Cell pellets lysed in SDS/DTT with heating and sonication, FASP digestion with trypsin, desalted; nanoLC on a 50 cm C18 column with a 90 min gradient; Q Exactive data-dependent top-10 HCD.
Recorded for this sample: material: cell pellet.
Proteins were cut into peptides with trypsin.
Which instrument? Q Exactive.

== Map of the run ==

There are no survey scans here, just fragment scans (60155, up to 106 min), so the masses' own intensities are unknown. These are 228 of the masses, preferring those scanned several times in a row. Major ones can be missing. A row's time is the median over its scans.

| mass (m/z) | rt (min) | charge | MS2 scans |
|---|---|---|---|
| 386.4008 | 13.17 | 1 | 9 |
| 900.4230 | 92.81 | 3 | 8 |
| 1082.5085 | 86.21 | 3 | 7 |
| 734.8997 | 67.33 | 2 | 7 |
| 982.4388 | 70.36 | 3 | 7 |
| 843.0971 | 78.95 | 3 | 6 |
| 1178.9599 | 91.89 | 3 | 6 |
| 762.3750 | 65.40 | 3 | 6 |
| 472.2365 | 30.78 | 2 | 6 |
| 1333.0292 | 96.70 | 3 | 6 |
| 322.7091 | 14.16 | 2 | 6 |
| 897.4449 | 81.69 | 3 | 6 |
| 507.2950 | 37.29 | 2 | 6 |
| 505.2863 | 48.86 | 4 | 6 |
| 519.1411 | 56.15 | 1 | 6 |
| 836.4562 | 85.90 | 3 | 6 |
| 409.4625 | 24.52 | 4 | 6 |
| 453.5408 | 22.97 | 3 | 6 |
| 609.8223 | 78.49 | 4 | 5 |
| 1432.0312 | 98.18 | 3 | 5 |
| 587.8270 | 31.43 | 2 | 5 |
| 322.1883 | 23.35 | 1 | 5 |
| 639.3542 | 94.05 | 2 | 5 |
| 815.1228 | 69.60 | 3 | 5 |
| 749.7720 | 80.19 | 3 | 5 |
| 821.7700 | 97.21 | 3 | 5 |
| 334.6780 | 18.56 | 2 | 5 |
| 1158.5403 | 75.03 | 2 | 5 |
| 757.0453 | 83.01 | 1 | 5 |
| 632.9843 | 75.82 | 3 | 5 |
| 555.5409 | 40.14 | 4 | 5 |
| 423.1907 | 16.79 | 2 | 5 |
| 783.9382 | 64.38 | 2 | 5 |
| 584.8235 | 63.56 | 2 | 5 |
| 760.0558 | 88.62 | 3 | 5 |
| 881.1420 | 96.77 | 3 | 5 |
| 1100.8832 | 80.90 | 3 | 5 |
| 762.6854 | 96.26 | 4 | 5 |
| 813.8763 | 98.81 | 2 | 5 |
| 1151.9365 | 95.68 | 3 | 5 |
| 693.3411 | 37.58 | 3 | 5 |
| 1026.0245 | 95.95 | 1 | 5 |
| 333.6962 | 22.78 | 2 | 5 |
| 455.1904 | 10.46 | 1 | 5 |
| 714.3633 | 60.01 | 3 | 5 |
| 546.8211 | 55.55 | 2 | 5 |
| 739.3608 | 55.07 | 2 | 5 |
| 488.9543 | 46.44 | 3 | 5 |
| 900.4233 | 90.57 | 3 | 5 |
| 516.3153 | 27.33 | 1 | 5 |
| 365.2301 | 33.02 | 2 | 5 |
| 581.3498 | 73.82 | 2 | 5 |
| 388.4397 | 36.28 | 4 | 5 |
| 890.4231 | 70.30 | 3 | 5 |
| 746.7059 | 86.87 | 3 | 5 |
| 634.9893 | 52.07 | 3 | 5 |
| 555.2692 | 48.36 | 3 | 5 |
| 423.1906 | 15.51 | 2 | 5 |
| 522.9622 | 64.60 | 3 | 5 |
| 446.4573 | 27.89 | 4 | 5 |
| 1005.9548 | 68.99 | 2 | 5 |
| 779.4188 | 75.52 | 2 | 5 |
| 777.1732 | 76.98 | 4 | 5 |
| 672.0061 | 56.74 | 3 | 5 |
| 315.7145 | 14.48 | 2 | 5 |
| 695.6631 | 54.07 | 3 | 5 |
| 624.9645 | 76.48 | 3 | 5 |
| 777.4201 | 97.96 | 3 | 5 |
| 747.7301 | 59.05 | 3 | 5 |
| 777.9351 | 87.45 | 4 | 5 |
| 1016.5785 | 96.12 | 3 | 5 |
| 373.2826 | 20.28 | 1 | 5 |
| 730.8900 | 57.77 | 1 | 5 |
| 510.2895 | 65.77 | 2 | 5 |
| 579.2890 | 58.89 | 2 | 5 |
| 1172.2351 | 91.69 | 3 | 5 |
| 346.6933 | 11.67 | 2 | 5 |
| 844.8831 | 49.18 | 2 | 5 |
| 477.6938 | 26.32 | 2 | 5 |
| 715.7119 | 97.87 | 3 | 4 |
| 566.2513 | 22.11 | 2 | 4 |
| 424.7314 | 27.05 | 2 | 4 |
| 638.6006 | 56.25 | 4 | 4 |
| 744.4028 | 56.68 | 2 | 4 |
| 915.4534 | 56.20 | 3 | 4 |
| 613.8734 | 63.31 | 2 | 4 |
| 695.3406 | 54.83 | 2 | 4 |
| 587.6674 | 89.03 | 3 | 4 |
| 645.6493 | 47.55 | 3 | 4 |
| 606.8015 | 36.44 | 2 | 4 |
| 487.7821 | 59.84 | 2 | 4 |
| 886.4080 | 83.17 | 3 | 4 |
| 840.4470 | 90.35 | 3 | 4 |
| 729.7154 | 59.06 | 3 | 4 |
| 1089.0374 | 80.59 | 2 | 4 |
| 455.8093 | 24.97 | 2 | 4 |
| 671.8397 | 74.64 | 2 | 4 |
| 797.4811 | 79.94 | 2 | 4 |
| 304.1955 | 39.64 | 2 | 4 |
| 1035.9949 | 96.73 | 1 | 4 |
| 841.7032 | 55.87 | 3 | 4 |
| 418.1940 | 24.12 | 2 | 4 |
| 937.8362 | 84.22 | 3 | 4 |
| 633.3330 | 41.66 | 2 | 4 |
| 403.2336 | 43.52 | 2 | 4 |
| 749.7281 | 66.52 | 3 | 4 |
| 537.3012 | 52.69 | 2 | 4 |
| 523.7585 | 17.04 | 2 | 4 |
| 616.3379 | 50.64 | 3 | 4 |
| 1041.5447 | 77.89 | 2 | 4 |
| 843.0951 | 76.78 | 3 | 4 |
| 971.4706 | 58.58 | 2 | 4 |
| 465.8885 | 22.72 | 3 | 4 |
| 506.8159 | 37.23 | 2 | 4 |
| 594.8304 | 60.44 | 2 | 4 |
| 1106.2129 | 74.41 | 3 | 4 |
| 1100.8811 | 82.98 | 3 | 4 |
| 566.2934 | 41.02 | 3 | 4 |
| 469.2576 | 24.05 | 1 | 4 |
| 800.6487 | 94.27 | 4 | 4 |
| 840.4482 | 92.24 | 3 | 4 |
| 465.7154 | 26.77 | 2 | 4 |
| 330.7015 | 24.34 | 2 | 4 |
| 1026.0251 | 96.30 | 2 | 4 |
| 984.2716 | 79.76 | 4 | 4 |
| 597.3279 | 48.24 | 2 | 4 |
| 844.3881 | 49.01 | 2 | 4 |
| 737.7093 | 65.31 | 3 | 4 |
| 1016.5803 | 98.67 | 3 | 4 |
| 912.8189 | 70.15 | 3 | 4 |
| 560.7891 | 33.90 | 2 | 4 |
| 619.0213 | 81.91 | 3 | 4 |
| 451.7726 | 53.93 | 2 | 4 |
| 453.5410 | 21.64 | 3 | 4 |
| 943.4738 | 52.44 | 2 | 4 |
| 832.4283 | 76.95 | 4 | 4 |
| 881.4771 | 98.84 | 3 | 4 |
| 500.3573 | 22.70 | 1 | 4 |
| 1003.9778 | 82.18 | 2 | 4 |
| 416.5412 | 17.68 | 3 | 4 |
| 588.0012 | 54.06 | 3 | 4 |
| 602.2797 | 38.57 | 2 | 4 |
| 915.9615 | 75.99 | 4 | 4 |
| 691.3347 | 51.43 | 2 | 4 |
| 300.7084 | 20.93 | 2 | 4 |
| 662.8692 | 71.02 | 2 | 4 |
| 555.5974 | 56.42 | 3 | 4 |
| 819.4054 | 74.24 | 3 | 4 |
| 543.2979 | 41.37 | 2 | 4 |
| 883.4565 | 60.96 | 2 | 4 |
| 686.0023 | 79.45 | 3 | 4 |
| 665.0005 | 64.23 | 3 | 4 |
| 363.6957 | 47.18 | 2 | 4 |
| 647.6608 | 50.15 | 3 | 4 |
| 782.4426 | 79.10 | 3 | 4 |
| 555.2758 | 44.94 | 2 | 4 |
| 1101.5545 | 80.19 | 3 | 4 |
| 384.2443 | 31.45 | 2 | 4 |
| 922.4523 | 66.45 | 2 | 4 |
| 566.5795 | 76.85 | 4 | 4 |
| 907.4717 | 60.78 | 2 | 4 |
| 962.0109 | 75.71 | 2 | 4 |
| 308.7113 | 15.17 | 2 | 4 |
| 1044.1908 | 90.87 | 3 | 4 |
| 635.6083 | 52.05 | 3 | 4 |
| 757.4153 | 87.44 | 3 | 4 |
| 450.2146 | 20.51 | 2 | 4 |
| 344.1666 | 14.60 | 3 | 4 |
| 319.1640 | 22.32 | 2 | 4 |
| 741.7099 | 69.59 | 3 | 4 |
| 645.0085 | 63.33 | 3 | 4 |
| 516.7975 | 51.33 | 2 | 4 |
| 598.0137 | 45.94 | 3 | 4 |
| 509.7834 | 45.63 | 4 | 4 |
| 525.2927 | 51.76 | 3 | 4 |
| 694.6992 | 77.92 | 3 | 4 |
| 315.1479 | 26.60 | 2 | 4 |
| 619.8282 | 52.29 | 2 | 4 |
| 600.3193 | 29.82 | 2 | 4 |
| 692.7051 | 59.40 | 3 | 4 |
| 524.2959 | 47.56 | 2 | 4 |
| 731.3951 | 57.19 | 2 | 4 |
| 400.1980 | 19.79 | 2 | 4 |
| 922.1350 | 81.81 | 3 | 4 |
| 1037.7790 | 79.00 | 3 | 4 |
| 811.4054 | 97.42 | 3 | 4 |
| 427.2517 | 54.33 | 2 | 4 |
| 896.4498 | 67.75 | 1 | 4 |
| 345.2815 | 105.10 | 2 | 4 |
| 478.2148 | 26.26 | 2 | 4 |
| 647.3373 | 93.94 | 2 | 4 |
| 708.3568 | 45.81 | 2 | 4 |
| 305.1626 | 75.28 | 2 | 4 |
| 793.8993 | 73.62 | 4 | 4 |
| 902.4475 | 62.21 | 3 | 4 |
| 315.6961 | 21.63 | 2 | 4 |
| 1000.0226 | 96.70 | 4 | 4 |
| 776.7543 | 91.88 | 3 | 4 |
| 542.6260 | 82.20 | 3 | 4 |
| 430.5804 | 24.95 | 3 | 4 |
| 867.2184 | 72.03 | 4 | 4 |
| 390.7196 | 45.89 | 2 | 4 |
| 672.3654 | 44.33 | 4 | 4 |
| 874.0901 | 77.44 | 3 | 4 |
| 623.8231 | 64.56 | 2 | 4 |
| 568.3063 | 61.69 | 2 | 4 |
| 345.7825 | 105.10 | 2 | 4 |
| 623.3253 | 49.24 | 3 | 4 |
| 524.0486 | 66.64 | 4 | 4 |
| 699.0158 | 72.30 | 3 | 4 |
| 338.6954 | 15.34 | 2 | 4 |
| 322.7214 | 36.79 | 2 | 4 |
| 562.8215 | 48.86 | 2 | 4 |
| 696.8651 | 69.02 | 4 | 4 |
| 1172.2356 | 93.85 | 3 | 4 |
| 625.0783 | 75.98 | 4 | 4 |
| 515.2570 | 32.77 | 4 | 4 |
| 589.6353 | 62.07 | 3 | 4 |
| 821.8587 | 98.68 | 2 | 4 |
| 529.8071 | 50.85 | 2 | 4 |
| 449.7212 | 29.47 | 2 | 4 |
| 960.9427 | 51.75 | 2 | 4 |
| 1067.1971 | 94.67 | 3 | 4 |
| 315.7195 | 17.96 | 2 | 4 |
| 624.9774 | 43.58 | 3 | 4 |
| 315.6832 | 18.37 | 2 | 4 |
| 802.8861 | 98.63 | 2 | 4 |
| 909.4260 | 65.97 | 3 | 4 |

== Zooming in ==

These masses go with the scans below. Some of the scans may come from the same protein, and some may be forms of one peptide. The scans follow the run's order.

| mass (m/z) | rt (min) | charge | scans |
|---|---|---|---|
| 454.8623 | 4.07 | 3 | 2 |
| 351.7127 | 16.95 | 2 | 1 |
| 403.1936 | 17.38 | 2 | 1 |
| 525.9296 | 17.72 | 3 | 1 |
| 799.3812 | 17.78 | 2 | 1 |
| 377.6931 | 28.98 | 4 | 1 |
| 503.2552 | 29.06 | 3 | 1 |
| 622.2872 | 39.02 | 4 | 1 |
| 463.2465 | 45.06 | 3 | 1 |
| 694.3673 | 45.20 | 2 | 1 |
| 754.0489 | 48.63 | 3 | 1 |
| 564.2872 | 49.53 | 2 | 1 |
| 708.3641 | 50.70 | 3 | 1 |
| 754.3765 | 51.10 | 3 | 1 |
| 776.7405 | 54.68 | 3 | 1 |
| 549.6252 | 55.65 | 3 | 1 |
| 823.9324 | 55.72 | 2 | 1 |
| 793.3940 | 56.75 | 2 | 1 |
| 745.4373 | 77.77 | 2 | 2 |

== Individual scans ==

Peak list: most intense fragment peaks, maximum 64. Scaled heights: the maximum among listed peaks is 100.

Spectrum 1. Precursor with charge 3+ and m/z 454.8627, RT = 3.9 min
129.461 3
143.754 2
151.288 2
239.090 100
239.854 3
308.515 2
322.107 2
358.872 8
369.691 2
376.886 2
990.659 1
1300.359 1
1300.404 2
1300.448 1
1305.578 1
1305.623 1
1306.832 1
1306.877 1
Proposed sequence: unidentified

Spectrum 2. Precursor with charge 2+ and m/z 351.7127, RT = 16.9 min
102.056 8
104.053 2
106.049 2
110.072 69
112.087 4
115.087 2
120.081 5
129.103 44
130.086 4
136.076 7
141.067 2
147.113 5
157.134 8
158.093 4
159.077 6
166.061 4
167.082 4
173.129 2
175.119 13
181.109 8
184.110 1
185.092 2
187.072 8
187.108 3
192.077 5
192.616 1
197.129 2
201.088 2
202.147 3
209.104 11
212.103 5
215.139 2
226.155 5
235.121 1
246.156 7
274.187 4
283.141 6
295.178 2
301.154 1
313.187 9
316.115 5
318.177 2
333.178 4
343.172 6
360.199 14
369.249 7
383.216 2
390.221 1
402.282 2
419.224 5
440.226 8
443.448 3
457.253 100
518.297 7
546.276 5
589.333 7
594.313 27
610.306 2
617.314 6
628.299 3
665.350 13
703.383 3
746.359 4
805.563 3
Proposed sequence: IAVTGNK
Posterior probability: 0.90
Marked peaks:
102.056 8 ?
104.053 2 ?
106.049 2 ?
110.072 69 ?
112.087 4 ?
115.087 2 ?
120.081 5 ?
129.103 44 y1-18
130.086 4 y1-17
136.076 7 ?
141.067 2 ?
147.113 5 y1
157.134 8 a2
158.093 4 ?
159.077 6 ?
166.061 4 ?
167.082 4 ?
173.129 2 ?
175.119 13 ?
181.109 8 ?
184.110 1 ?
185.092 2 ?
187.072 8 ?
187.108 3 ?
192.077 5 ?
192.616 1 ?
197.129 2 ?
201.088 2 ?
202.147 3 ?
209.104 11 ?
212.103 5 ?
215.139 2 ?
226.155 5 ?
235.121 1 ?
246.156 7 ?
274.187 4 ?
283.141 6 ?
295.178 2 ?
301.154 1 y3-17
313.187 9 ?
316.115 5 ?
318.177 2 y3
333.178 4 ?
343.172 6 ?
360.199 14 ?
369.249 7 ?
383.216 2 ?
390.221 1 ?
402.282 2 ?
419.224 5 y4
440.226 8 ?
443.448 3 ?
457.253 100 ?
518.297 7 y5
546.276 5 ?
589.333 7 y6
594.313 27 ?
610.306 2 ?
617.314 6 ?
628.299 3 ?
665.350 13 ?
703.383 3 ?
746.359 4 ?
805.563 3 ?
Probably mixed in: SPKGEEIAHPNAR (4+), giving 175.12 y1, 185.09 b2, 246.16 y2, 313.19 b3, 360.20 y3, 457.25 y4, 594.31 y5, 628.30 b6, 665.35 y6

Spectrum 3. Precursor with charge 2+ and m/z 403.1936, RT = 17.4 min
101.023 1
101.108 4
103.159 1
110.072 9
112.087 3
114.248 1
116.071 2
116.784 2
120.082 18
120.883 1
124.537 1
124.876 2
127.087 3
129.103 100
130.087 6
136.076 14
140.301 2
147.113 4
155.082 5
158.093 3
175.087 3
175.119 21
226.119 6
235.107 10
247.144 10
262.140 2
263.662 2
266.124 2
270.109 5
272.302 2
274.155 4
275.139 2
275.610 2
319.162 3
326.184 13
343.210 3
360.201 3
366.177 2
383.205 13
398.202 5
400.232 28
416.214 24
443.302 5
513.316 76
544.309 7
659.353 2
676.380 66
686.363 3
Proposed sequence: M[Oxidation]IEPGDK
Posterior probability: 0.80
Marked peaks:
101.023 1 ?
101.108 4 immonium K
103.159 1 ?
110.072 9 ?
112.087 3 ?
114.248 1 ?
116.071 2 ?
116.784 2 ?
120.082 18 ?
120.883 1 ?
124.537 1 ?
124.876 2 ?
127.087 3 ?
129.103 100 y1-18
130.087 6 y1-17
136.076 14 ?
140.301 2 ?
147.113 4 y1
155.082 5 ?
158.093 3 ?
175.087 3 ?
175.119 21 ?
226.119 6 ?
235.107 10 ?
247.144 10 ?
262.140 2 y2
263.662 2 ?
266.124 2 ?
270.109 5 ?
272.302 2 ?
274.155 4 ?
275.139 2 ?
275.610 2 ?
319.162 3 y3
326.184 13 ?
343.210 3 ?
360.201 3 ?
366.177 2 ?
383.205 13 ?
398.202 5 y4-18
400.232 28 ?
416.214 24 y4
443.302 5 ?
513.316 76 ?
544.309 7 ?
659.353 2 ?
676.380 66 ?
686.363 3 ?
Probably mixed in: KYLGPAR (2+), giving 175.12 y1, 343.21 y3, 400.23 y4, 513.32 y5, 676.38 y6

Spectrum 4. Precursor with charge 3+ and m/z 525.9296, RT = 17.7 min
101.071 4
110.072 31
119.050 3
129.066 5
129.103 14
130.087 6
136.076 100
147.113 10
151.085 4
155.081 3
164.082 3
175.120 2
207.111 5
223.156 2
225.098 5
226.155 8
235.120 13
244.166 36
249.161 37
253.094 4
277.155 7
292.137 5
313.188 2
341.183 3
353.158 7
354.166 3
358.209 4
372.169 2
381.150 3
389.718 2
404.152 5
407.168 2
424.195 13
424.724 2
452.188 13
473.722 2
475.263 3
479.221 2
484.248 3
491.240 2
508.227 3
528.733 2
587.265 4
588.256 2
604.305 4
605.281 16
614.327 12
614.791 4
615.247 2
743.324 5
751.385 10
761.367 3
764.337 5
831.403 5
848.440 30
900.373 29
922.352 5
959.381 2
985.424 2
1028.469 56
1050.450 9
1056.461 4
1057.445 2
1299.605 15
Proposed sequence: IYAGADHPHGAQNPK
Posterior probability: 0.99
Marked peaks:
101.071 4 immonium Q
110.072 31 immonium H
119.050 3 ?
129.066 5 internal-AG
129.103 14 y1-18
130.087 6 y1-17
136.076 100 immonium Y
147.113 10 y1
151.085 4 ?
155.081 3 ?
164.082 3 ?
175.120 2 ?
207.111 5 ?
223.156 2 ?
225.098 5 internal-DH-28
226.155 8 y2-18
235.120 13 internal-HP
244.166 36 y2
249.161 37 a2
253.094 4 internal-DH
277.155 7 b2
292.137 5 ?
313.188 2 ?
341.183 3 y3-17
353.158 7 ?
354.166 3 ?
358.209 4 y3
372.169 2 ?
381.150 3 internal-GADH
389.718 2 ?
404.152 5 ?
407.168 2 ?
424.195 13 ?
424.724 2 y8^2+
452.188 13 ?
473.722 2 ?
475.263 3 ?
479.221 2 ?
484.248 3 ?
491.240 2 internal-PHGAQ
508.227 3 ?
528.733 2 ?
587.265 4 ?
588.256 2 ?
604.305 4 ?
605.281 16 internal-PHGAQN
614.327 12 y6
614.791 4 y12^2+
615.247 2 ?
743.324 5 ?
751.385 10 y7
761.367 3 ?
764.337 5 ?
831.403 5 ?
848.440 30 y8
900.373 29 ?
922.352 5 ?
959.381 2 ?
985.424 2 ?
1028.469 56 ?
1050.450 9 ?
1056.461 4 ?
1057.445 2 ?
1299.605 15 ?

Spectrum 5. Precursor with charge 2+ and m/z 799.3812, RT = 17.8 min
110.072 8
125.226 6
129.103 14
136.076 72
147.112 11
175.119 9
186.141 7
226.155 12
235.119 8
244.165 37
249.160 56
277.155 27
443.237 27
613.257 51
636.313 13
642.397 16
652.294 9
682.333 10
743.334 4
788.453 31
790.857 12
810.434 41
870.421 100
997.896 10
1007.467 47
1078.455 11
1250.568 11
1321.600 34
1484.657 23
Proposed sequence: no reliable match

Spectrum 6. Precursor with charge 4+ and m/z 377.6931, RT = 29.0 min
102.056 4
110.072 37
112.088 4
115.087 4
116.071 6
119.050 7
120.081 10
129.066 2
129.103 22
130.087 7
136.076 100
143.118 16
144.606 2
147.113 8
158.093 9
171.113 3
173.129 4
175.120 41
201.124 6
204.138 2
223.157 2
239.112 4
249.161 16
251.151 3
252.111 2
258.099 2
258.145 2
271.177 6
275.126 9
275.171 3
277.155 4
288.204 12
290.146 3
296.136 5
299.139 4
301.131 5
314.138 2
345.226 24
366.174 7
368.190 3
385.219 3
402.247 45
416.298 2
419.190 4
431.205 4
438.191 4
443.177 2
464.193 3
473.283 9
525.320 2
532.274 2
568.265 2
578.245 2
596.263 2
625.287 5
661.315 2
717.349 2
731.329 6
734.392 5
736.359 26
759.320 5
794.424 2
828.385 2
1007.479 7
Proposed sequence: IYYHHTGYAGGIR
Posterior probability: 0.99
Marked peaks:
102.056 4 ?
110.072 37 immonium H
112.088 4 immonium R-17
115.087 4 ?
116.071 6 ?
119.050 7 ?
120.081 10 ?
129.066 2 internal-AG
129.103 22 ?
130.087 7 ?
136.076 100 immonium Y
143.118 16 internal-GI-28
144.606 2 y2^2+
147.113 8 ?
158.093 9 y1-17
171.113 3 internal-GI
173.129 4 ?
175.120 41 y1
201.124 6 ?
204.138 2 ?
223.157 2 ?
239.112 4 internal-HT
249.161 16 a2
251.151 3 ?
252.111 2 ?
258.099 2 ?
258.145 2 ?
271.177 6 y2-17
275.126 9 internal-HH
275.171 3 ?
277.155 4 b2
288.204 12 y2
290.146 3 ?
296.136 5 internal-HTG
299.139 4 ?
301.131 5 internal-YH
314.138 2 ?
345.226 24 y3
366.174 7 ?
368.190 3 ?
385.219 3 y4-17
402.247 45 y4
416.298 2 ?
419.190 4 ?
431.205 4 ?
438.191 4 internal-YHH
443.177 2 ?
464.193 3 internal-YYH
473.283 9 y5
525.320 2 ?
532.274 2 ?
568.265 2 ?
578.245 2 ?
596.263 2 ?
625.287 5 ?
661.315 2 ?
717.349 2 ?
731.329 6 ?
734.392 5 ?
736.359 26 ?
759.320 5 ?
794.424 2 y8
828.385 2 ?
1007.479 7 ?

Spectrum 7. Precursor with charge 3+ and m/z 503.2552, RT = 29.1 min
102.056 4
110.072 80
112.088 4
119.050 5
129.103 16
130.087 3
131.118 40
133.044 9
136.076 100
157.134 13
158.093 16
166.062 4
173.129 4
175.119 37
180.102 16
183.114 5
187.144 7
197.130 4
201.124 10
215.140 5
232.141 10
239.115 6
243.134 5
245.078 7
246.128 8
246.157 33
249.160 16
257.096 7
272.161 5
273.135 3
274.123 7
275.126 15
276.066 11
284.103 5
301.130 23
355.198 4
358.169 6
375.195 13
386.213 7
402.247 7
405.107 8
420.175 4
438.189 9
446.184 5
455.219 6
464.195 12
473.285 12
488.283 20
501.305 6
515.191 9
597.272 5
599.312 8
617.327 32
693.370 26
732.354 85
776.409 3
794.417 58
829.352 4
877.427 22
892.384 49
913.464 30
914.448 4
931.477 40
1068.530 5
Same neutral mass as scan 6, at another charge and at about the same time. Shared peaks include scan 6's y1, y4, y5 and y8.
Proposed sequence: IYYHHTGYAGGIR
Posterior probability: 0.99
Marked peaks:
102.056 4 ?
110.072 80 immonium H
112.088 4 immonium R-17
119.050 5 ?
129.103 16 ?
130.087 3 ?
131.118 40 ?
133.044 9 ?
136.076 100 immonium Y
157.134 13 ?
158.093 16 y1-17
166.062 4 ?
173.129 4 ?
175.119 37 y1
180.102 16 ?
183.114 5 ?
187.144 7 ?
197.130 4 ?
201.124 10 ?
215.140 5 ?
232.141 10 ?
239.115 6 internal-HT
243.134 5 ?
245.078 7 ?
246.128 8 ?
246.157 33 ?
249.160 16 a2
257.096 7 ?
272.161 5 ?
273.135 3 internal-YH-28
274.123 7 ?
275.126 15 internal-HH
276.066 11 ?
284.103 5 ?
301.130 23 internal-YH
355.198 4 ?
358.169 6 ?
375.195 13 ?
386.213 7 ?
402.247 7 y4
405.107 8 ?
420.175 4 ?
438.189 9 internal-YHH
446.184 5 ?
455.219 6 ?
464.195 12 internal-YYH
473.285 12 y5
488.283 20 ?
501.305 6 ?
515.191 9 ?
597.272 5 ?
599.312 8 ?
617.327 32 ?
693.370 26 y7
732.354 85 ?
776.409 3 y8-18
794.417 58 y8
829.352 4 ?
877.427 22 ?
892.384 49 ?
913.464 30 y9-18
914.448 4 y9-17
931.477 40 y9
1068.530 5 y10

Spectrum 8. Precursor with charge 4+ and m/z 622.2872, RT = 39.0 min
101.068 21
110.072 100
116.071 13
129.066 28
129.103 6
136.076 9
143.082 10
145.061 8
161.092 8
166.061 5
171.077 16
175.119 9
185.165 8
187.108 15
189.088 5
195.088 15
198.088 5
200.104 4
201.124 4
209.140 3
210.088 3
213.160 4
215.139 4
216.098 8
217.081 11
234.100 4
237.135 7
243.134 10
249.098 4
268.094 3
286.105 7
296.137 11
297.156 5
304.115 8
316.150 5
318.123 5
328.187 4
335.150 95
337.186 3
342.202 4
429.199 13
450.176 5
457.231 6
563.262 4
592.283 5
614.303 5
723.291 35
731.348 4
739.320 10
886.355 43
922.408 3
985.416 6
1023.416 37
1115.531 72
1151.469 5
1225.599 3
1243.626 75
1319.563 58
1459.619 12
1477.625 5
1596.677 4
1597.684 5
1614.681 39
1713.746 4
Proposed sequence: AGSTDVIEVHGTPAQHYC[Carbamidomethyl]IDC[Carbamidomethyl]R
Posterior probability: 0.99
Marked peaks:
101.068 21 ?
110.072 100 immonium H
116.071 13 ?
129.066 28 b2
129.103 6 ?
136.076 9 immonium Y
143.082 10 ?
145.061 8 internal-GS
161.092 8 internal-ST-28
166.061 5 ?
171.077 16 internal-ST-18
175.119 9 y1
185.165 8 internal-VI-28
187.108 15 ?
189.088 5 internal-ST
195.088 15 internal-HG
198.088 5 b3-18
200.104 4 internal-AQ
201.124 4 ?
209.140 3 internal-VH-28
210.088 3 ?
213.160 4 internal-VI
215.139 4 internal-IE-28
216.098 8 b3
217.081 11 y3-17^2+
234.100 4 ?
237.135 7 internal-VH
243.134 10 internal-IE
249.098 4 ?
268.094 3 ?
286.105 7 internal-STD-18
296.137 11 internal-HGT
297.156 5 internal-PAQ
304.115 8 internal-STD
316.150 5 internal-TDV
318.123 5 y2-17
328.187 4 internal-DVI
335.150 95 y2
337.186 3 ?
342.202 4 internal-VIE
429.199 13 ?
450.176 5 y3
457.231 6 internal-DVIE
563.262 4 y4
592.283 5 ?
614.303 5 ?
723.291 35 y5
731.348 4 ?
739.320 10 y12^2+
886.355 43 y6
922.408 3 ?
985.416 6 ?
1023.416 37 y7
1115.531 72 ?
1151.469 5 y8
1225.599 3 ?
1243.626 75 ?
1319.563 58 y10
1459.619 12 y12-18
1477.625 5 y12
1596.677 4 y13-18
1597.684 5 y13-18 iso1
1614.681 39 y13
1713.746 4 y14

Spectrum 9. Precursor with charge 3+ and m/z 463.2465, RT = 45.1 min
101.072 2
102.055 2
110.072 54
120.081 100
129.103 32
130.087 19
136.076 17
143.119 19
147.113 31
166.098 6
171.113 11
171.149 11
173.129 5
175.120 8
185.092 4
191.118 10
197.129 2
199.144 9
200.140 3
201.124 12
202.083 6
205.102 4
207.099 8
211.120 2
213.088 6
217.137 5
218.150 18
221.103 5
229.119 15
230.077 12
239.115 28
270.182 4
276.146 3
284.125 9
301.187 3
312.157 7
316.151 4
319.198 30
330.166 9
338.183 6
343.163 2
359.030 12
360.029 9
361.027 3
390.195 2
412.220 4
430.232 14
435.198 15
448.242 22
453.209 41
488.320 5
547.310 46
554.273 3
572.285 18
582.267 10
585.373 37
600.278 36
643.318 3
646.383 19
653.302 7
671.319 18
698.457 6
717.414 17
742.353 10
Proposed sequence: HTVDFAAVVETAK
Posterior probability: 0.99
Marked peaks:
101.072 2 ?
102.055 2 immonium E
110.072 54 immonium H
120.081 100 immonium F
129.103 32 y1-18
130.087 19 y1-17
136.076 17 ?
143.119 19 internal-AV-28
147.113 31 y1
166.098 6 ?
171.113 11 internal-AV
171.149 11 internal-VV-28
173.129 5 ?
175.120 8 ?
185.092 4 ?
191.118 10 ?
197.129 2 ?
199.144 9 internal-VV
200.140 3 y2-18
201.124 12 y2-17
202.083 6 ?
205.102 4 ?
207.099 8 ?
211.120 2 a2
213.088 6 ?
217.137 5 ?
218.150 18 y2
221.103 5 b2-18
229.119 15 internal-VE
230.077 12 ?
239.115 28 b2
270.182 4 internal-AVV
276.146 3 ?
284.125 9 ?
301.187 3 y3-18
312.157 7 internal-VET-18
316.151 4 internal-TVD
319.198 30 y3
330.166 9 internal-VET
338.183 6 b3
343.163 2 ?
359.030 12 ?
360.029 9 ?
361.027 3 ?
390.195 2 ?
412.220 4 ?
430.232 14 y4-18
435.198 15 b4-18
448.242 22 y4
453.209 41 b4
488.320 5 ?
547.310 46 y5
554.273 3 ?
572.285 18 a5
582.267 10 b5-18
585.373 37 ?
600.278 36 b5
643.318 3 a6
646.383 19 y6
653.302 7 b6-18
671.319 18 b6
698.457 6 ?
717.414 17 y7
742.353 10 b7

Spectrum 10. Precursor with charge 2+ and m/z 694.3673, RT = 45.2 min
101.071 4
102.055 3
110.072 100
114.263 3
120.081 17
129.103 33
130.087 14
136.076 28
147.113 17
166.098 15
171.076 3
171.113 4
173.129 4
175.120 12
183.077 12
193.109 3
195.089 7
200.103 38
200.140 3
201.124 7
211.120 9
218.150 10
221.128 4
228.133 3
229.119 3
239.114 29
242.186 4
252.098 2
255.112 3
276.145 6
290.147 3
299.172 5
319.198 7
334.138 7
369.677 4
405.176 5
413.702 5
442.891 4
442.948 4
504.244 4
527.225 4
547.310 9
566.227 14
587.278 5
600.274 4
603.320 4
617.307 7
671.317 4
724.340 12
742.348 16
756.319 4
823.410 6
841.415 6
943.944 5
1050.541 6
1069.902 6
Same neutral mass as scan 9, in a different charge state and at about the same time. Shared peaks include that scan's b2, b5, b6, b7, y1, y2, y3 and y5.
Proposed sequence: HTVDFAAVVETAK
Posterior probability: 0.99
Marked peaks:
101.071 4 ?
102.055 3 immonium E
110.072 100 immonium H
114.263 3 ?
120.081 17 immonium F
129.103 33 y1-18
130.087 14 y1-17
136.076 28 ?
147.113 17 y1
166.098 15 ?
171.076 3 ?
171.113 4 internal-AV
173.129 4 ?
175.120 12 ?
183.077 12 ?
193.109 3 ?
195.089 7 ?
200.103 38 ?
200.140 3 y2-18
201.124 7 y2-17
211.120 9 a2
218.150 10 y2
221.128 4 ?
228.133 3 ?
229.119 3 internal-VE
239.114 29 b2
242.186 4 ?
252.098 2 ?
255.112 3 ?
276.145 6 ?
290.147 3 ?
299.172 5 ?
319.198 7 y3
334.138 7 internal-DFA
369.677 4 ?
405.176 5 internal-DFAA
413.702 5 ?
442.891 4 ?
442.948 4 ?
504.244 4 ?
527.225 4 ?
547.310 9 y5
566.227 14 ?
587.278 5 ?
600.274 4 b5
603.320 4 ?
617.307 7 ?
671.317 4 b6
724.340 12 b7-18
742.348 16 b7
756.319 4 ?
823.410 6 b8-18
841.415 6 b8
943.944 5 ?
1050.541 6 y10
1069.902 6 ?

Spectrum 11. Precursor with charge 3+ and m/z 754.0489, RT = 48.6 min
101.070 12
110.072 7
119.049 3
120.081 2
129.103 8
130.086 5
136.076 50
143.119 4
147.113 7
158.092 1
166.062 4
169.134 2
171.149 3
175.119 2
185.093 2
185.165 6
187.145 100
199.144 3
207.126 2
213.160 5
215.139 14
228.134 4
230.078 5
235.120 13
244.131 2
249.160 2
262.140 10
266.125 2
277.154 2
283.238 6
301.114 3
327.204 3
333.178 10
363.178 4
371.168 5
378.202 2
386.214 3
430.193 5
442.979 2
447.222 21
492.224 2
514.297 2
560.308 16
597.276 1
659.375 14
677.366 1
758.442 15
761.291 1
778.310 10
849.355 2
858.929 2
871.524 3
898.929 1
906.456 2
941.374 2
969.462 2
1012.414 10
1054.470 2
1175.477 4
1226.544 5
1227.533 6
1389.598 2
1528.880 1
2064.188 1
Proposed sequence: TIYAPHQENGDYIVVINADK
Posterior probability: 0.99
Marked peaks:
101.070 12 immonium Q
110.072 7 immonium H
119.049 3 ?
120.081 2 ?
129.103 8 y1-18
130.086 5 y1-17
136.076 50 immonium Y
143.119 4 ?
147.113 7 y1
158.092 1 ?
166.062 4 ?
169.134 2 ?
171.149 3 internal-VV-28
175.119 2 ?
185.093 2 ?
185.165 6 internal-IV-28
187.145 100 a2
199.144 3 internal-VV
207.126 2 internal-PH-28
213.160 5 internal-IV
215.139 14 b2
228.134 4 internal-IN
230.078 5 ?
235.120 13 internal-PH
244.131 2 y2-18
249.160 2 internal-IY-28
262.140 10 y2
266.125 2 internal-HQ
277.154 2 internal-IY
283.238 6 ?
301.114 3 internal-ENG
327.204 3 internal-VIN
333.178 10 y3
363.178 4 internal-PHQ
371.168 5 ?
378.202 2 b3
386.214 3 ?
430.193 5 y4-17
442.979 2 ?
447.222 21 y4
492.224 2 internal-PHQE
514.297 2 ?
560.308 16 y5
597.276 1 ?
659.375 14 y6
677.366 1 ?
758.442 15 y7
761.291 1 ?
778.310 10 ?
849.355 2 ?
858.929 2 ?
871.524 3 y8
898.929 1 ?
906.456 2 y16^2+
941.374 2 ?
969.462 2 ?
1012.414 10 ?
1054.470 2 ?
1175.477 4 ?
1226.544 5 b11
1227.533 6 ?
1389.598 2 b12
1528.880 1 ?
2064.188 1 ?

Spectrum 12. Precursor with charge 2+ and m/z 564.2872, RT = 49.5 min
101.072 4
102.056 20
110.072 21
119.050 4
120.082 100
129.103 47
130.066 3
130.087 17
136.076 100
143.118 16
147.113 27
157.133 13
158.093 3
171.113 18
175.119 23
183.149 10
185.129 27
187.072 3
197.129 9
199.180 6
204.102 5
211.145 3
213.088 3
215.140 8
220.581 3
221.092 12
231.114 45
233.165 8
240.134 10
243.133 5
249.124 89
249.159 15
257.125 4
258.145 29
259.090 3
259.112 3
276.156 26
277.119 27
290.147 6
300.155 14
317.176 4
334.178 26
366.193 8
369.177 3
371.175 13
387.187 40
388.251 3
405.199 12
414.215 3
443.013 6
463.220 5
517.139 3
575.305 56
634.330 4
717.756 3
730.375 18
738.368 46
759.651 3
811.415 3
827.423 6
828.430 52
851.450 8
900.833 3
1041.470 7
Proposed sequence: EFIYGLEEK
Posterior probability: 0.99
Marked peaks:
101.072 4 ?
102.056 20 a1
110.072 21 ?
119.050 4 ?
120.082 100 immonium F
129.103 47 y1-18
130.066 3 ?
130.087 17 y1-17
136.076 100 immonium Y
143.118 16 internal-GL-28
147.113 27 y1
157.133 13 ?
158.093 3 ?
171.113 18 internal-GL
175.119 23 ?
183.149 10 ?
185.129 27 ?
187.072 3 ?
197.129 9 ?
199.180 6 ?
204.102 5 ?
211.145 3 ?
213.088 3 ?
215.140 8 internal-LE-28
220.581 3 ?
221.092 12 internal-YG
231.114 45 ?
233.165 8 ?
240.134 10 ?
243.133 5 internal-LE
249.124 89 a2
249.159 15 ?
257.125 4 ?
258.145 29 y2-18
259.090 3 ?
259.112 3 ?
276.156 26 y2
277.119 27 b2
290.147 6 ?
300.155 14 internal-GLE
317.176 4 ?
334.178 26 internal-IYG
366.193 8 ?
369.177 3 ?
371.175 13 ?
387.187 40 y3-18
388.251 3 ?
405.199 12 y3
414.215 3 ?
443.013 6 ?
463.220 5 internal-YGLE
517.139 3 ?
575.305 56 y5
634.330 4 ?
717.756 3 ?
730.375 18 ?
738.368 46 y6
759.651 3 ?
811.415 3 ?
827.423 6 ?
828.430 52 ?
851.450 8 y7
900.833 3 ?
1041.470 7 ?

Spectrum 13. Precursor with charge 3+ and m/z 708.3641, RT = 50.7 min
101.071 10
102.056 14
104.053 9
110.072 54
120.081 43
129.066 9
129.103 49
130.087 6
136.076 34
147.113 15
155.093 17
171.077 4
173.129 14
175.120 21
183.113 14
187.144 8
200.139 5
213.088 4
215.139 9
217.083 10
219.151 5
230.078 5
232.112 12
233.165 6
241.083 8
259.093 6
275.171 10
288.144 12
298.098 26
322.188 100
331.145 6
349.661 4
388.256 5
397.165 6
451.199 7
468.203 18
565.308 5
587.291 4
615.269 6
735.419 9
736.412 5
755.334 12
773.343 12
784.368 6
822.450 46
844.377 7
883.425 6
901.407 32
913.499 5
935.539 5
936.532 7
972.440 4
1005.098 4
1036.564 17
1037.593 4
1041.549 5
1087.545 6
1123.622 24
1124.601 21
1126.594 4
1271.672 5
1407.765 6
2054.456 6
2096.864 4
Proposed sequence: HC[Carbamidomethyl]VAFTGAGVSTLSGIKDFR
Posterior probability: 0.99
Marked peaks:
101.071 10 internal-GA-28
102.056 14 ?
104.053 9 ?
110.072 54 immonium H
120.081 43 immonium F
129.066 9 internal-GA
129.103 49 ?
130.087 6 ?
136.076 34 ?
147.113 15 ?
155.093 17 ?
171.077 4 ?
173.129 14 ?
175.120 21 y1
183.113 14 ?
187.144 8 internal-TL-28
200.139 5 ?
213.088 4 ?
215.139 9 internal-TL
217.083 10 ?
219.151 5 ?
230.078 5 ?
232.112 12 ?
233.165 6 ?
241.083 8 ?
259.093 6 ?
275.171 10 ?
288.144 12 ?
298.098 26 b2
322.188 100 y2
331.145 6 internal-C[Carbamidomethyl]VA
349.661 4 b6-18^2+
388.256 5 ?
397.165 6 b3
451.199 7 b9^2+
468.203 18 b4
565.308 5 y4
587.291 4 ?
615.269 6 b5
735.419 9 y6
736.412 5 ?
755.334 12 b7-18
773.343 12 b7
784.368 6 ?
822.450 46 y7
844.377 7 b8
883.425 6 ?
901.407 32 b9
913.499 5 y18^2+
935.539 5 y8
936.532 7 ?
972.440 4 ?
1005.098 4 ?
1036.564 17 y9
1037.593 4 ?
1041.549 5 ?
1087.545 6 ?
1123.622 24 y10
1124.601 21 ?
1126.594 4 ?
1271.672 5 ?
1407.765 6 y14
2054.456 6 ?
2096.864 4 ?

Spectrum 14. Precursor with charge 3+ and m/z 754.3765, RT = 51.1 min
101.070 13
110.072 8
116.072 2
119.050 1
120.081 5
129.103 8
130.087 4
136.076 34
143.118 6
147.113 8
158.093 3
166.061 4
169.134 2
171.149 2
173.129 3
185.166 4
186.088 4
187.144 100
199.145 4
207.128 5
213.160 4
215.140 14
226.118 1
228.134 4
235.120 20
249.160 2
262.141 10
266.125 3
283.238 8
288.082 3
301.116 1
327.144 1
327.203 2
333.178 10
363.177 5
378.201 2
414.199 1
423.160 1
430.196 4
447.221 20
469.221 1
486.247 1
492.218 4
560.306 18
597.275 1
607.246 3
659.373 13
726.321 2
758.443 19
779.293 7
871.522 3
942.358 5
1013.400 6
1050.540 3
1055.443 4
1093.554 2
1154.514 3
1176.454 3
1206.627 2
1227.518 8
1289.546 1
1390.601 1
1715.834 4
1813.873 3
Relative to scan 11, this peptide measures about 0.98 Da heavier. Recurring here: that scan's y1, y2, y3, y4, y5, y6, y7 and y8. Moved by the same mass: that scan's b11 to 1227.52, b12 to 1390.60.
Proposed sequence: TIYAPHQEN[Deamidated]GDYIVVINADK
Posterior probability: 0.95
Marked peaks:
101.070 13 immonium Q
110.072 8 immonium H
116.072 2 ?
119.050 1 ?
120.081 5 ?
129.103 8 y1-18
130.087 4 y1-17
136.076 34 immonium Y
143.118 6 ?
147.113 8 y1
158.093 3 internal-NA-28
166.061 4 ?
169.134 2 ?
171.149 2 internal-VV-28
173.129 3 ?
185.166 4 internal-IV-28
186.088 4 internal-NA
187.144 100 a2
199.145 4 internal-VV
207.128 5 ?
213.160 4 internal-IV
215.140 14 b2
226.118 1 ?
228.134 4 internal-IN
235.120 20 internal-PH
249.160 2 ?
262.141 10 y2
266.125 3 internal-HQ
283.238 8 ?
288.082 3 internal-N[Deamidated]GD
301.116 1 internal-NAD
327.144 1 ?
327.203 2 internal-VIN
333.178 10 y3
363.177 5 internal-PHQ
378.201 2 b3
414.199 1 internal-INAD
423.160 1 ?
430.196 4 y4-17
447.221 20 y4
469.221 1 internal-YAPH
486.247 1 ?
492.218 4 internal-PHQE
560.306 18 y5
597.275 1 ?
607.246 3 internal-PHQEN[Deamidated]
659.373 13 y6
726.321 2 ?
758.443 19 y7
779.293 7 ?
871.522 3 y8
942.358 5 ?
1013.400 6 ?
1050.540 3 ?
1055.443 4 ?
1093.554 2 ?
1154.514 3 ?
1176.454 3 ?
1206.627 2 y11
1227.518 8 b11
1289.546 1 ?
1390.601 1 b12
1715.834 4 y15
1813.873 3 ?

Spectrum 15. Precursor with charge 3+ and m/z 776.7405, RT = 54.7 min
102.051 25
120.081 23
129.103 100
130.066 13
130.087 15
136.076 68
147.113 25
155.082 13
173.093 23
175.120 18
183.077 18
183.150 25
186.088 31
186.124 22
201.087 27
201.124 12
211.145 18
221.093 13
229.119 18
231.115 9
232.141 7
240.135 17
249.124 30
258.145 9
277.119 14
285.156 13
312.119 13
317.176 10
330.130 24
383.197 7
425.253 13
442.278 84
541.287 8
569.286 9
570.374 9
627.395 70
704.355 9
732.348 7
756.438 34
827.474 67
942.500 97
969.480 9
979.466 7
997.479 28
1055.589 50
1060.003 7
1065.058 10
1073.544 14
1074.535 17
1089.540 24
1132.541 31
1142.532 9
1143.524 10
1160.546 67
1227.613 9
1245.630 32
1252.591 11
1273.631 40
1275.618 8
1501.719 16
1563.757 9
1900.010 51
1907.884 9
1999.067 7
Proposed sequence: EAEVPREWYIIDAEGKPLGR
Posterior probability: 0.99
Marked peaks:
102.051 25 ?
120.081 23 ?
129.103 100 ?
130.066 13 ?
130.087 15 ?
136.076 68 immonium Y
147.113 25 ?
155.082 13 ?
173.093 23 a2
175.120 18 y1
183.077 18 b2-18
183.150 25 internal-PL-28
186.088 31 ?
186.124 22 internal-GK
201.087 27 b2
201.124 12 internal-EV-28
211.145 18 internal-PL
221.093 13 ?
229.119 18 internal-EV
231.115 9 ?
232.141 7 y2
240.135 17 ?
249.124 30 ?
258.145 9 ?
277.119 14 ?
285.156 13 ?
312.119 13 b3-18
317.176 10 ?
330.130 24 b3
383.197 7 ?
425.253 13 y4-17
442.278 84 y4
541.287 8 ?
569.286 9 internal-PREW
570.374 9 y5
627.395 70 y6
704.355 9 ?
732.348 7 internal-PREWY
756.438 34 y7
827.474 67 y8
942.500 97 y9
969.480 9 a8
979.466 7 b8-18
997.479 28 b8
1055.589 50 y10
1060.003 7 ?
1065.058 10 ?
1073.544 14 ?
1074.535 17 ?
1089.540 24 ?
1132.541 31 a9
1142.532 9 b9-18
1143.524 10 b9-17
1160.546 67 b9
1227.613 9 ?
1245.630 32 a10
1252.591 11 ?
1273.631 40 b10
1275.618 8 ?
1501.719 16 ?
1563.757 9 ?
1900.010 51 y16
1907.884 9 ?
1999.067 7 y17

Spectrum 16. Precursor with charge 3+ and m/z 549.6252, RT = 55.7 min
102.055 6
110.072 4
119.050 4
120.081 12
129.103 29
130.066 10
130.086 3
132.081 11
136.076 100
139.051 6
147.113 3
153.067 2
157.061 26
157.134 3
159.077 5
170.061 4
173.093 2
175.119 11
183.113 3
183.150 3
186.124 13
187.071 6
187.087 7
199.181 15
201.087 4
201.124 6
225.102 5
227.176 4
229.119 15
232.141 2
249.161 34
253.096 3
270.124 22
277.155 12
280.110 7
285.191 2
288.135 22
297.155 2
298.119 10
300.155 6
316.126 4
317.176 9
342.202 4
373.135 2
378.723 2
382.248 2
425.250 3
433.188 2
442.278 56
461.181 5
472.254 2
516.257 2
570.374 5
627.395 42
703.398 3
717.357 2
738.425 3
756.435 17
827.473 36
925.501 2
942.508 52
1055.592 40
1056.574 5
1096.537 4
Relative to scan 15, this peptide measures about 681.35 Da lighter. Shared peaks include scan 15's y2, y4, y5, y6, y7, y8, y9 and y10. Moved by the same mass: scan 15's b8 to 316.13 (b2 here).
Proposed sequence: EWYIIDAEGKPLGR
Posterior probability: 0.99
Marked peaks:
102.055 6 a1
110.072 4 ?
119.050 4 ?
120.081 12 ?
129.103 29 ?
130.066 10 ?
130.086 3 ?
132.081 11 ?
136.076 100 immonium Y
139.051 6 ?
147.113 3 ?
153.067 2 ?
157.061 26 ?
157.134 3 ?
159.077 5 internal-DA-28
170.061 4 ?
173.093 2 internal-AE-28
175.119 11 y1
183.113 3 ?
183.150 3 ?
186.124 13 internal-GK
187.071 6 internal-DA
187.087 7 ?
199.181 15 internal-II-28
201.087 4 internal-AE
201.124 6 internal-ID-28
225.102 5 ?
227.176 4 internal-II
229.119 15 internal-ID
232.141 2 y2
249.161 34 internal-YI-28
253.096 3 ?
270.124 22 ?
277.155 12 internal-YI
280.110 7 ?
285.191 2 ?
288.135 22 a2
297.155 2 ?
298.119 10 b2-18
300.155 6 internal-IDA
316.126 4 b2
317.176 9 ?
342.202 4 internal-IID
373.135 2 internal-DAEG
378.723 2 y7^2+
382.248 2 ?
425.250 3 y4-17
433.188 2 ?
442.278 56 y4
461.181 5 b3-18
472.254 2 ?
516.257 2 ?
570.374 5 y5
627.395 42 y6
703.398 3 ?
717.357 2 ?
738.425 3 y7-18
756.435 17 y7
827.473 36 y8
925.501 2 ?
942.508 52 y9
1055.592 40 y10
1056.574 5 ?
1096.537 4 ?

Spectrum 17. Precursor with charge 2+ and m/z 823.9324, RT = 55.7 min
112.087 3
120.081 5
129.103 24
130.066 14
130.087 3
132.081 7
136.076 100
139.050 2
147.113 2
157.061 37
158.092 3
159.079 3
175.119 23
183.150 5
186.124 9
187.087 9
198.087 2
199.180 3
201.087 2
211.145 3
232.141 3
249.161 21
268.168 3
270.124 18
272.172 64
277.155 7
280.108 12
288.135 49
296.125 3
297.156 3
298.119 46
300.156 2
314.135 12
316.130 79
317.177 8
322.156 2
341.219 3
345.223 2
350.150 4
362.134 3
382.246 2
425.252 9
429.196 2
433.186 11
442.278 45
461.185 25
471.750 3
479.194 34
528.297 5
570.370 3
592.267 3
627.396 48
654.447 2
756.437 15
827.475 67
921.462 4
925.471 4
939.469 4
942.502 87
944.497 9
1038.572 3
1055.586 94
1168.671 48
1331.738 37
Same neutral mass as scan 16, at another charge and at about the same time. Shared peaks include that scan's y2, y4, y5, y6, y7, y8, y9 and y10.
Proposed sequence: EWYIIDAEGKPLGR
Posterior probability: 0.99
Marked peaks:
112.087 3 immonium R-17
120.081 5 ?
129.103 24 ?
130.066 14 ?
130.087 3 ?
132.081 7 ?
136.076 100 immonium Y
139.050 2 ?
147.113 2 ?
157.061 37 ?
158.092 3 y1-17
159.079 3 ?
175.119 23 y1
183.150 5 internal-PL-28
186.124 9 internal-GK
187.087 9 ?
198.087 2 ?
199.180 3 ?
201.087 2 internal-AE
211.145 3 internal-PL
232.141 3 y2
249.161 21 internal-YI-28
268.168 3 internal-PLG
270.124 18 ?
272.172 64 ?
277.155 7 internal-YI
280.108 12 ?
288.135 49 a2
296.125 3 ?
297.156 3 ?
298.119 46 b2-18
300.156 2 internal-IDA
314.135 12 ?
316.130 79 b2
317.177 8 ?
322.156 2 internal-WY-28
341.219 3 ?
345.223 2 y3
350.150 4 internal-WY
362.134 3 ?
382.246 2 ?
425.252 9 y4-17
429.196 2 internal-IDAE
433.186 11 ?
442.278 45 y4
461.185 25 b3-18
471.750 3 y9^2+
479.194 34 b3
528.297 5 y10^2+
570.370 3 y5
592.267 3 ?
627.396 48 y6
654.447 2 ?
756.437 15 y7
827.475 67 y8
921.462 4 ?
925.471 4 y9-17
939.469 4 ?
942.502 87 y9
944.497 9 ?
1038.572 3 ?
1055.586 94 y10
1168.671 48 y11
1331.738 37 y12

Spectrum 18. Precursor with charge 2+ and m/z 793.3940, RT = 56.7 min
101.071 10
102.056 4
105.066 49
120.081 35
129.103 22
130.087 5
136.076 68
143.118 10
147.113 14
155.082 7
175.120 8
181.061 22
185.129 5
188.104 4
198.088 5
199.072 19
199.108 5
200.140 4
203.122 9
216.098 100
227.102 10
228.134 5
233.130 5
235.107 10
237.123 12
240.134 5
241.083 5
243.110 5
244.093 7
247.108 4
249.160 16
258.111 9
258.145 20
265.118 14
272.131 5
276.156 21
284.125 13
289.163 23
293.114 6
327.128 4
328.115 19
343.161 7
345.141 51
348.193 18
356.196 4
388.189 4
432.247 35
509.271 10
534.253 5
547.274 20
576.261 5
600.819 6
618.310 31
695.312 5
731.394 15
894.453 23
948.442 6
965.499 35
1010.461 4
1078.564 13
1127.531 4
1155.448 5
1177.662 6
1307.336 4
Proposed sequence: SQEYLAYIADGVEK
Posterior probability: 0.99
Marked peaks:
101.071 10 immonium Q
102.056 4 immonium E
105.066 49 ?
120.081 35 ?
129.103 22 y1-18
130.087 5 y1-17
136.076 68 immonium Y
143.118 10 ?
147.113 14 y1
155.082 7 ?
175.120 8 ?
181.061 22 ?
185.129 5 internal-LA
188.104 4 a2
198.088 5 b2-18
199.072 19 b2-17
199.108 5 ?
200.140 4 ?
203.122 9 ?
216.098 100 b2
227.102 10 ?
228.134 5 ?
233.130 5 ?
235.107 10 internal-AY
237.123 12 ?
240.134 5 ?
241.083 5 ?
243.110 5 ?
244.093 7 internal-ADG
247.108 4 ?
249.160 16 ?
258.111 9 internal-QE
258.145 20 y2-18
265.118 14 internal-EY-28
272.131 5 ?
276.156 21 y2
284.125 13 ?
289.163 23 ?
293.114 6 internal-EY
327.128 4 b3-18
328.115 19 b3-17
343.161 7 internal-ADGV
345.141 51 b3
348.193 18 internal-YLA
356.196 4 ?
388.189 4 ?
432.247 35 y4
509.271 10 ?
534.253 5 internal-QEYL
547.274 20 y5
576.261 5 ?
600.819 6 ?
618.310 31 y6
695.312 5 ?
731.394 15 y7
894.453 23 y8
948.442 6 ?
965.499 35 y9
1010.461 4 ?
1078.564 13 ?
1127.531 4 ?
1155.448 5 ?
1177.662 6 ?
1307.336 4 ?

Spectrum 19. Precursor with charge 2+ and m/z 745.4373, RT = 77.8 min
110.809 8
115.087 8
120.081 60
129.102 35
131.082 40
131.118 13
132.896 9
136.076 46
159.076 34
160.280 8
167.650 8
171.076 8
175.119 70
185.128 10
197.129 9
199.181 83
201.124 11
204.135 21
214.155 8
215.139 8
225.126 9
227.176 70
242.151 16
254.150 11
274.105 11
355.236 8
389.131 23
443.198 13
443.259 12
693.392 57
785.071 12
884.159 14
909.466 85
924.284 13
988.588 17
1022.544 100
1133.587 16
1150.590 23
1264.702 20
Proposed sequence: LLLQLTDYLLER
Posterior probability: 0.99
Marked peaks:
110.809 8 ?
115.087 8 ?
120.081 60 ?
129.102 35 ?
131.082 40 ?
131.118 13 ?
132.896 9 ?
136.076 46 immonium Y
159.076 34 ?
160.280 8 ?
167.650 8 ?
171.076 8 ?
175.119 70 y1
185.128 10 ?
197.129 9 internal-LT-18
199.181 83 a2
201.124 11 ?
204.135 21 ?
214.155 8 internal-LQ-28
215.139 8 internal-LT
225.126 9 ?
227.176 70 b2
242.151 16 internal-LQ
254.150 11 ?
274.105 11 ?
355.236 8 internal-LLQ
389.131 23 ?
443.198 13 ?
443.259 12 ?
693.392 57 y5
785.071 12 ?
884.159 14 ?
909.466 85 y7
924.284 13 ?
988.588 17 ?
1022.544 100 y8
1133.587 16 y9-17
1150.590 23 y9
1264.702 20 ?

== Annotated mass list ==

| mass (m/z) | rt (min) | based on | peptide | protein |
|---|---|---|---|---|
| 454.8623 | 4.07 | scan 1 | no label | - |
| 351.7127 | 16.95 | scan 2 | IAVTGNK | rplM |
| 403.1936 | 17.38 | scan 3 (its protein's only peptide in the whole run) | M[Oxidation]IEPGDK (uncertain) | tRNA(Ile)-lysidine synthase TilS/MesJ (A0A7W8G7K7), if the peptide is right (rests on one peptide) |
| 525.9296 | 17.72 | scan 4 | IYAGADHPHGAQNPK | rplM |
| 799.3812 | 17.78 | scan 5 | no label | - |
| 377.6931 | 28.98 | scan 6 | IYYHHTGYAGGIR | rplM |
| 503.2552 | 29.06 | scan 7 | IYYHHTGYAGGIR | rplM |
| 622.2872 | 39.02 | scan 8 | AGSTDVIEVHGTPAQHYC[Carbamidomethyl]IDC[Carbamidomethyl]R | cobB |
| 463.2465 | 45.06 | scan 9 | HTVDFAAVVETAK | cobB |
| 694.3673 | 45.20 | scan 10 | HTVDFAAVVETAK | cobB |
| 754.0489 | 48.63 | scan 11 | TIYAPHQENGDYIVVINADK | rplM |
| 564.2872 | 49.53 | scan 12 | EFIYGLEEK | cobB |
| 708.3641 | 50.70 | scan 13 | HC[Carbamidomethyl]VAFTGAGVSTLSGIKDFR | cobB |
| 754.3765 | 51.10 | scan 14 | TIYAPHQEN[Deamidated]GDYIVVINADK | rplM |
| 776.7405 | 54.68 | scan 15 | EAEVPREWYIIDAEGKPLGR | rplM |
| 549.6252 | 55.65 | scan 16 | EWYIIDAEGKPLGR | rplM |
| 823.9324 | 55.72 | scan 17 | EWYIIDAEGKPLGR | rplM |
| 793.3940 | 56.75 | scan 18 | SQEYLAYIADGVEK | Polyprenyl synthetase family protein (A0AAE6M870) |
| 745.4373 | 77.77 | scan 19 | LLLQLTDYLLER | Polyprenyl synthetase family protein (A0AAE6M870) |

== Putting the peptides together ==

- Scans 2, 4, 6, 7, 11, 14, 15, 16 and 17: 6 peptides of Large ribosomal subunit protein uL13 (rplM, A0A0B7GQB7, Treponema phagedenis). These scans cover residues 8-27, 42-68, 73-85 and 124-138 of its 142 residues.
- Scans 8, 9, 10, 12 and 13: 4 peptides of NAD-dependent protein deacetylase (cobB, A0A0B7H155, Treponema phagedenis). These scans cover residues 20-39, 72-80 and 113-147 of its 249 residues.
- Scans 18 and 19: 2 peptides of Polyprenyl synthetase family protein (FUT82_11540, A0AAE6M870, Treponema phagedenis). These scans cover residues 299-312 and 345-356 of its 358 residues.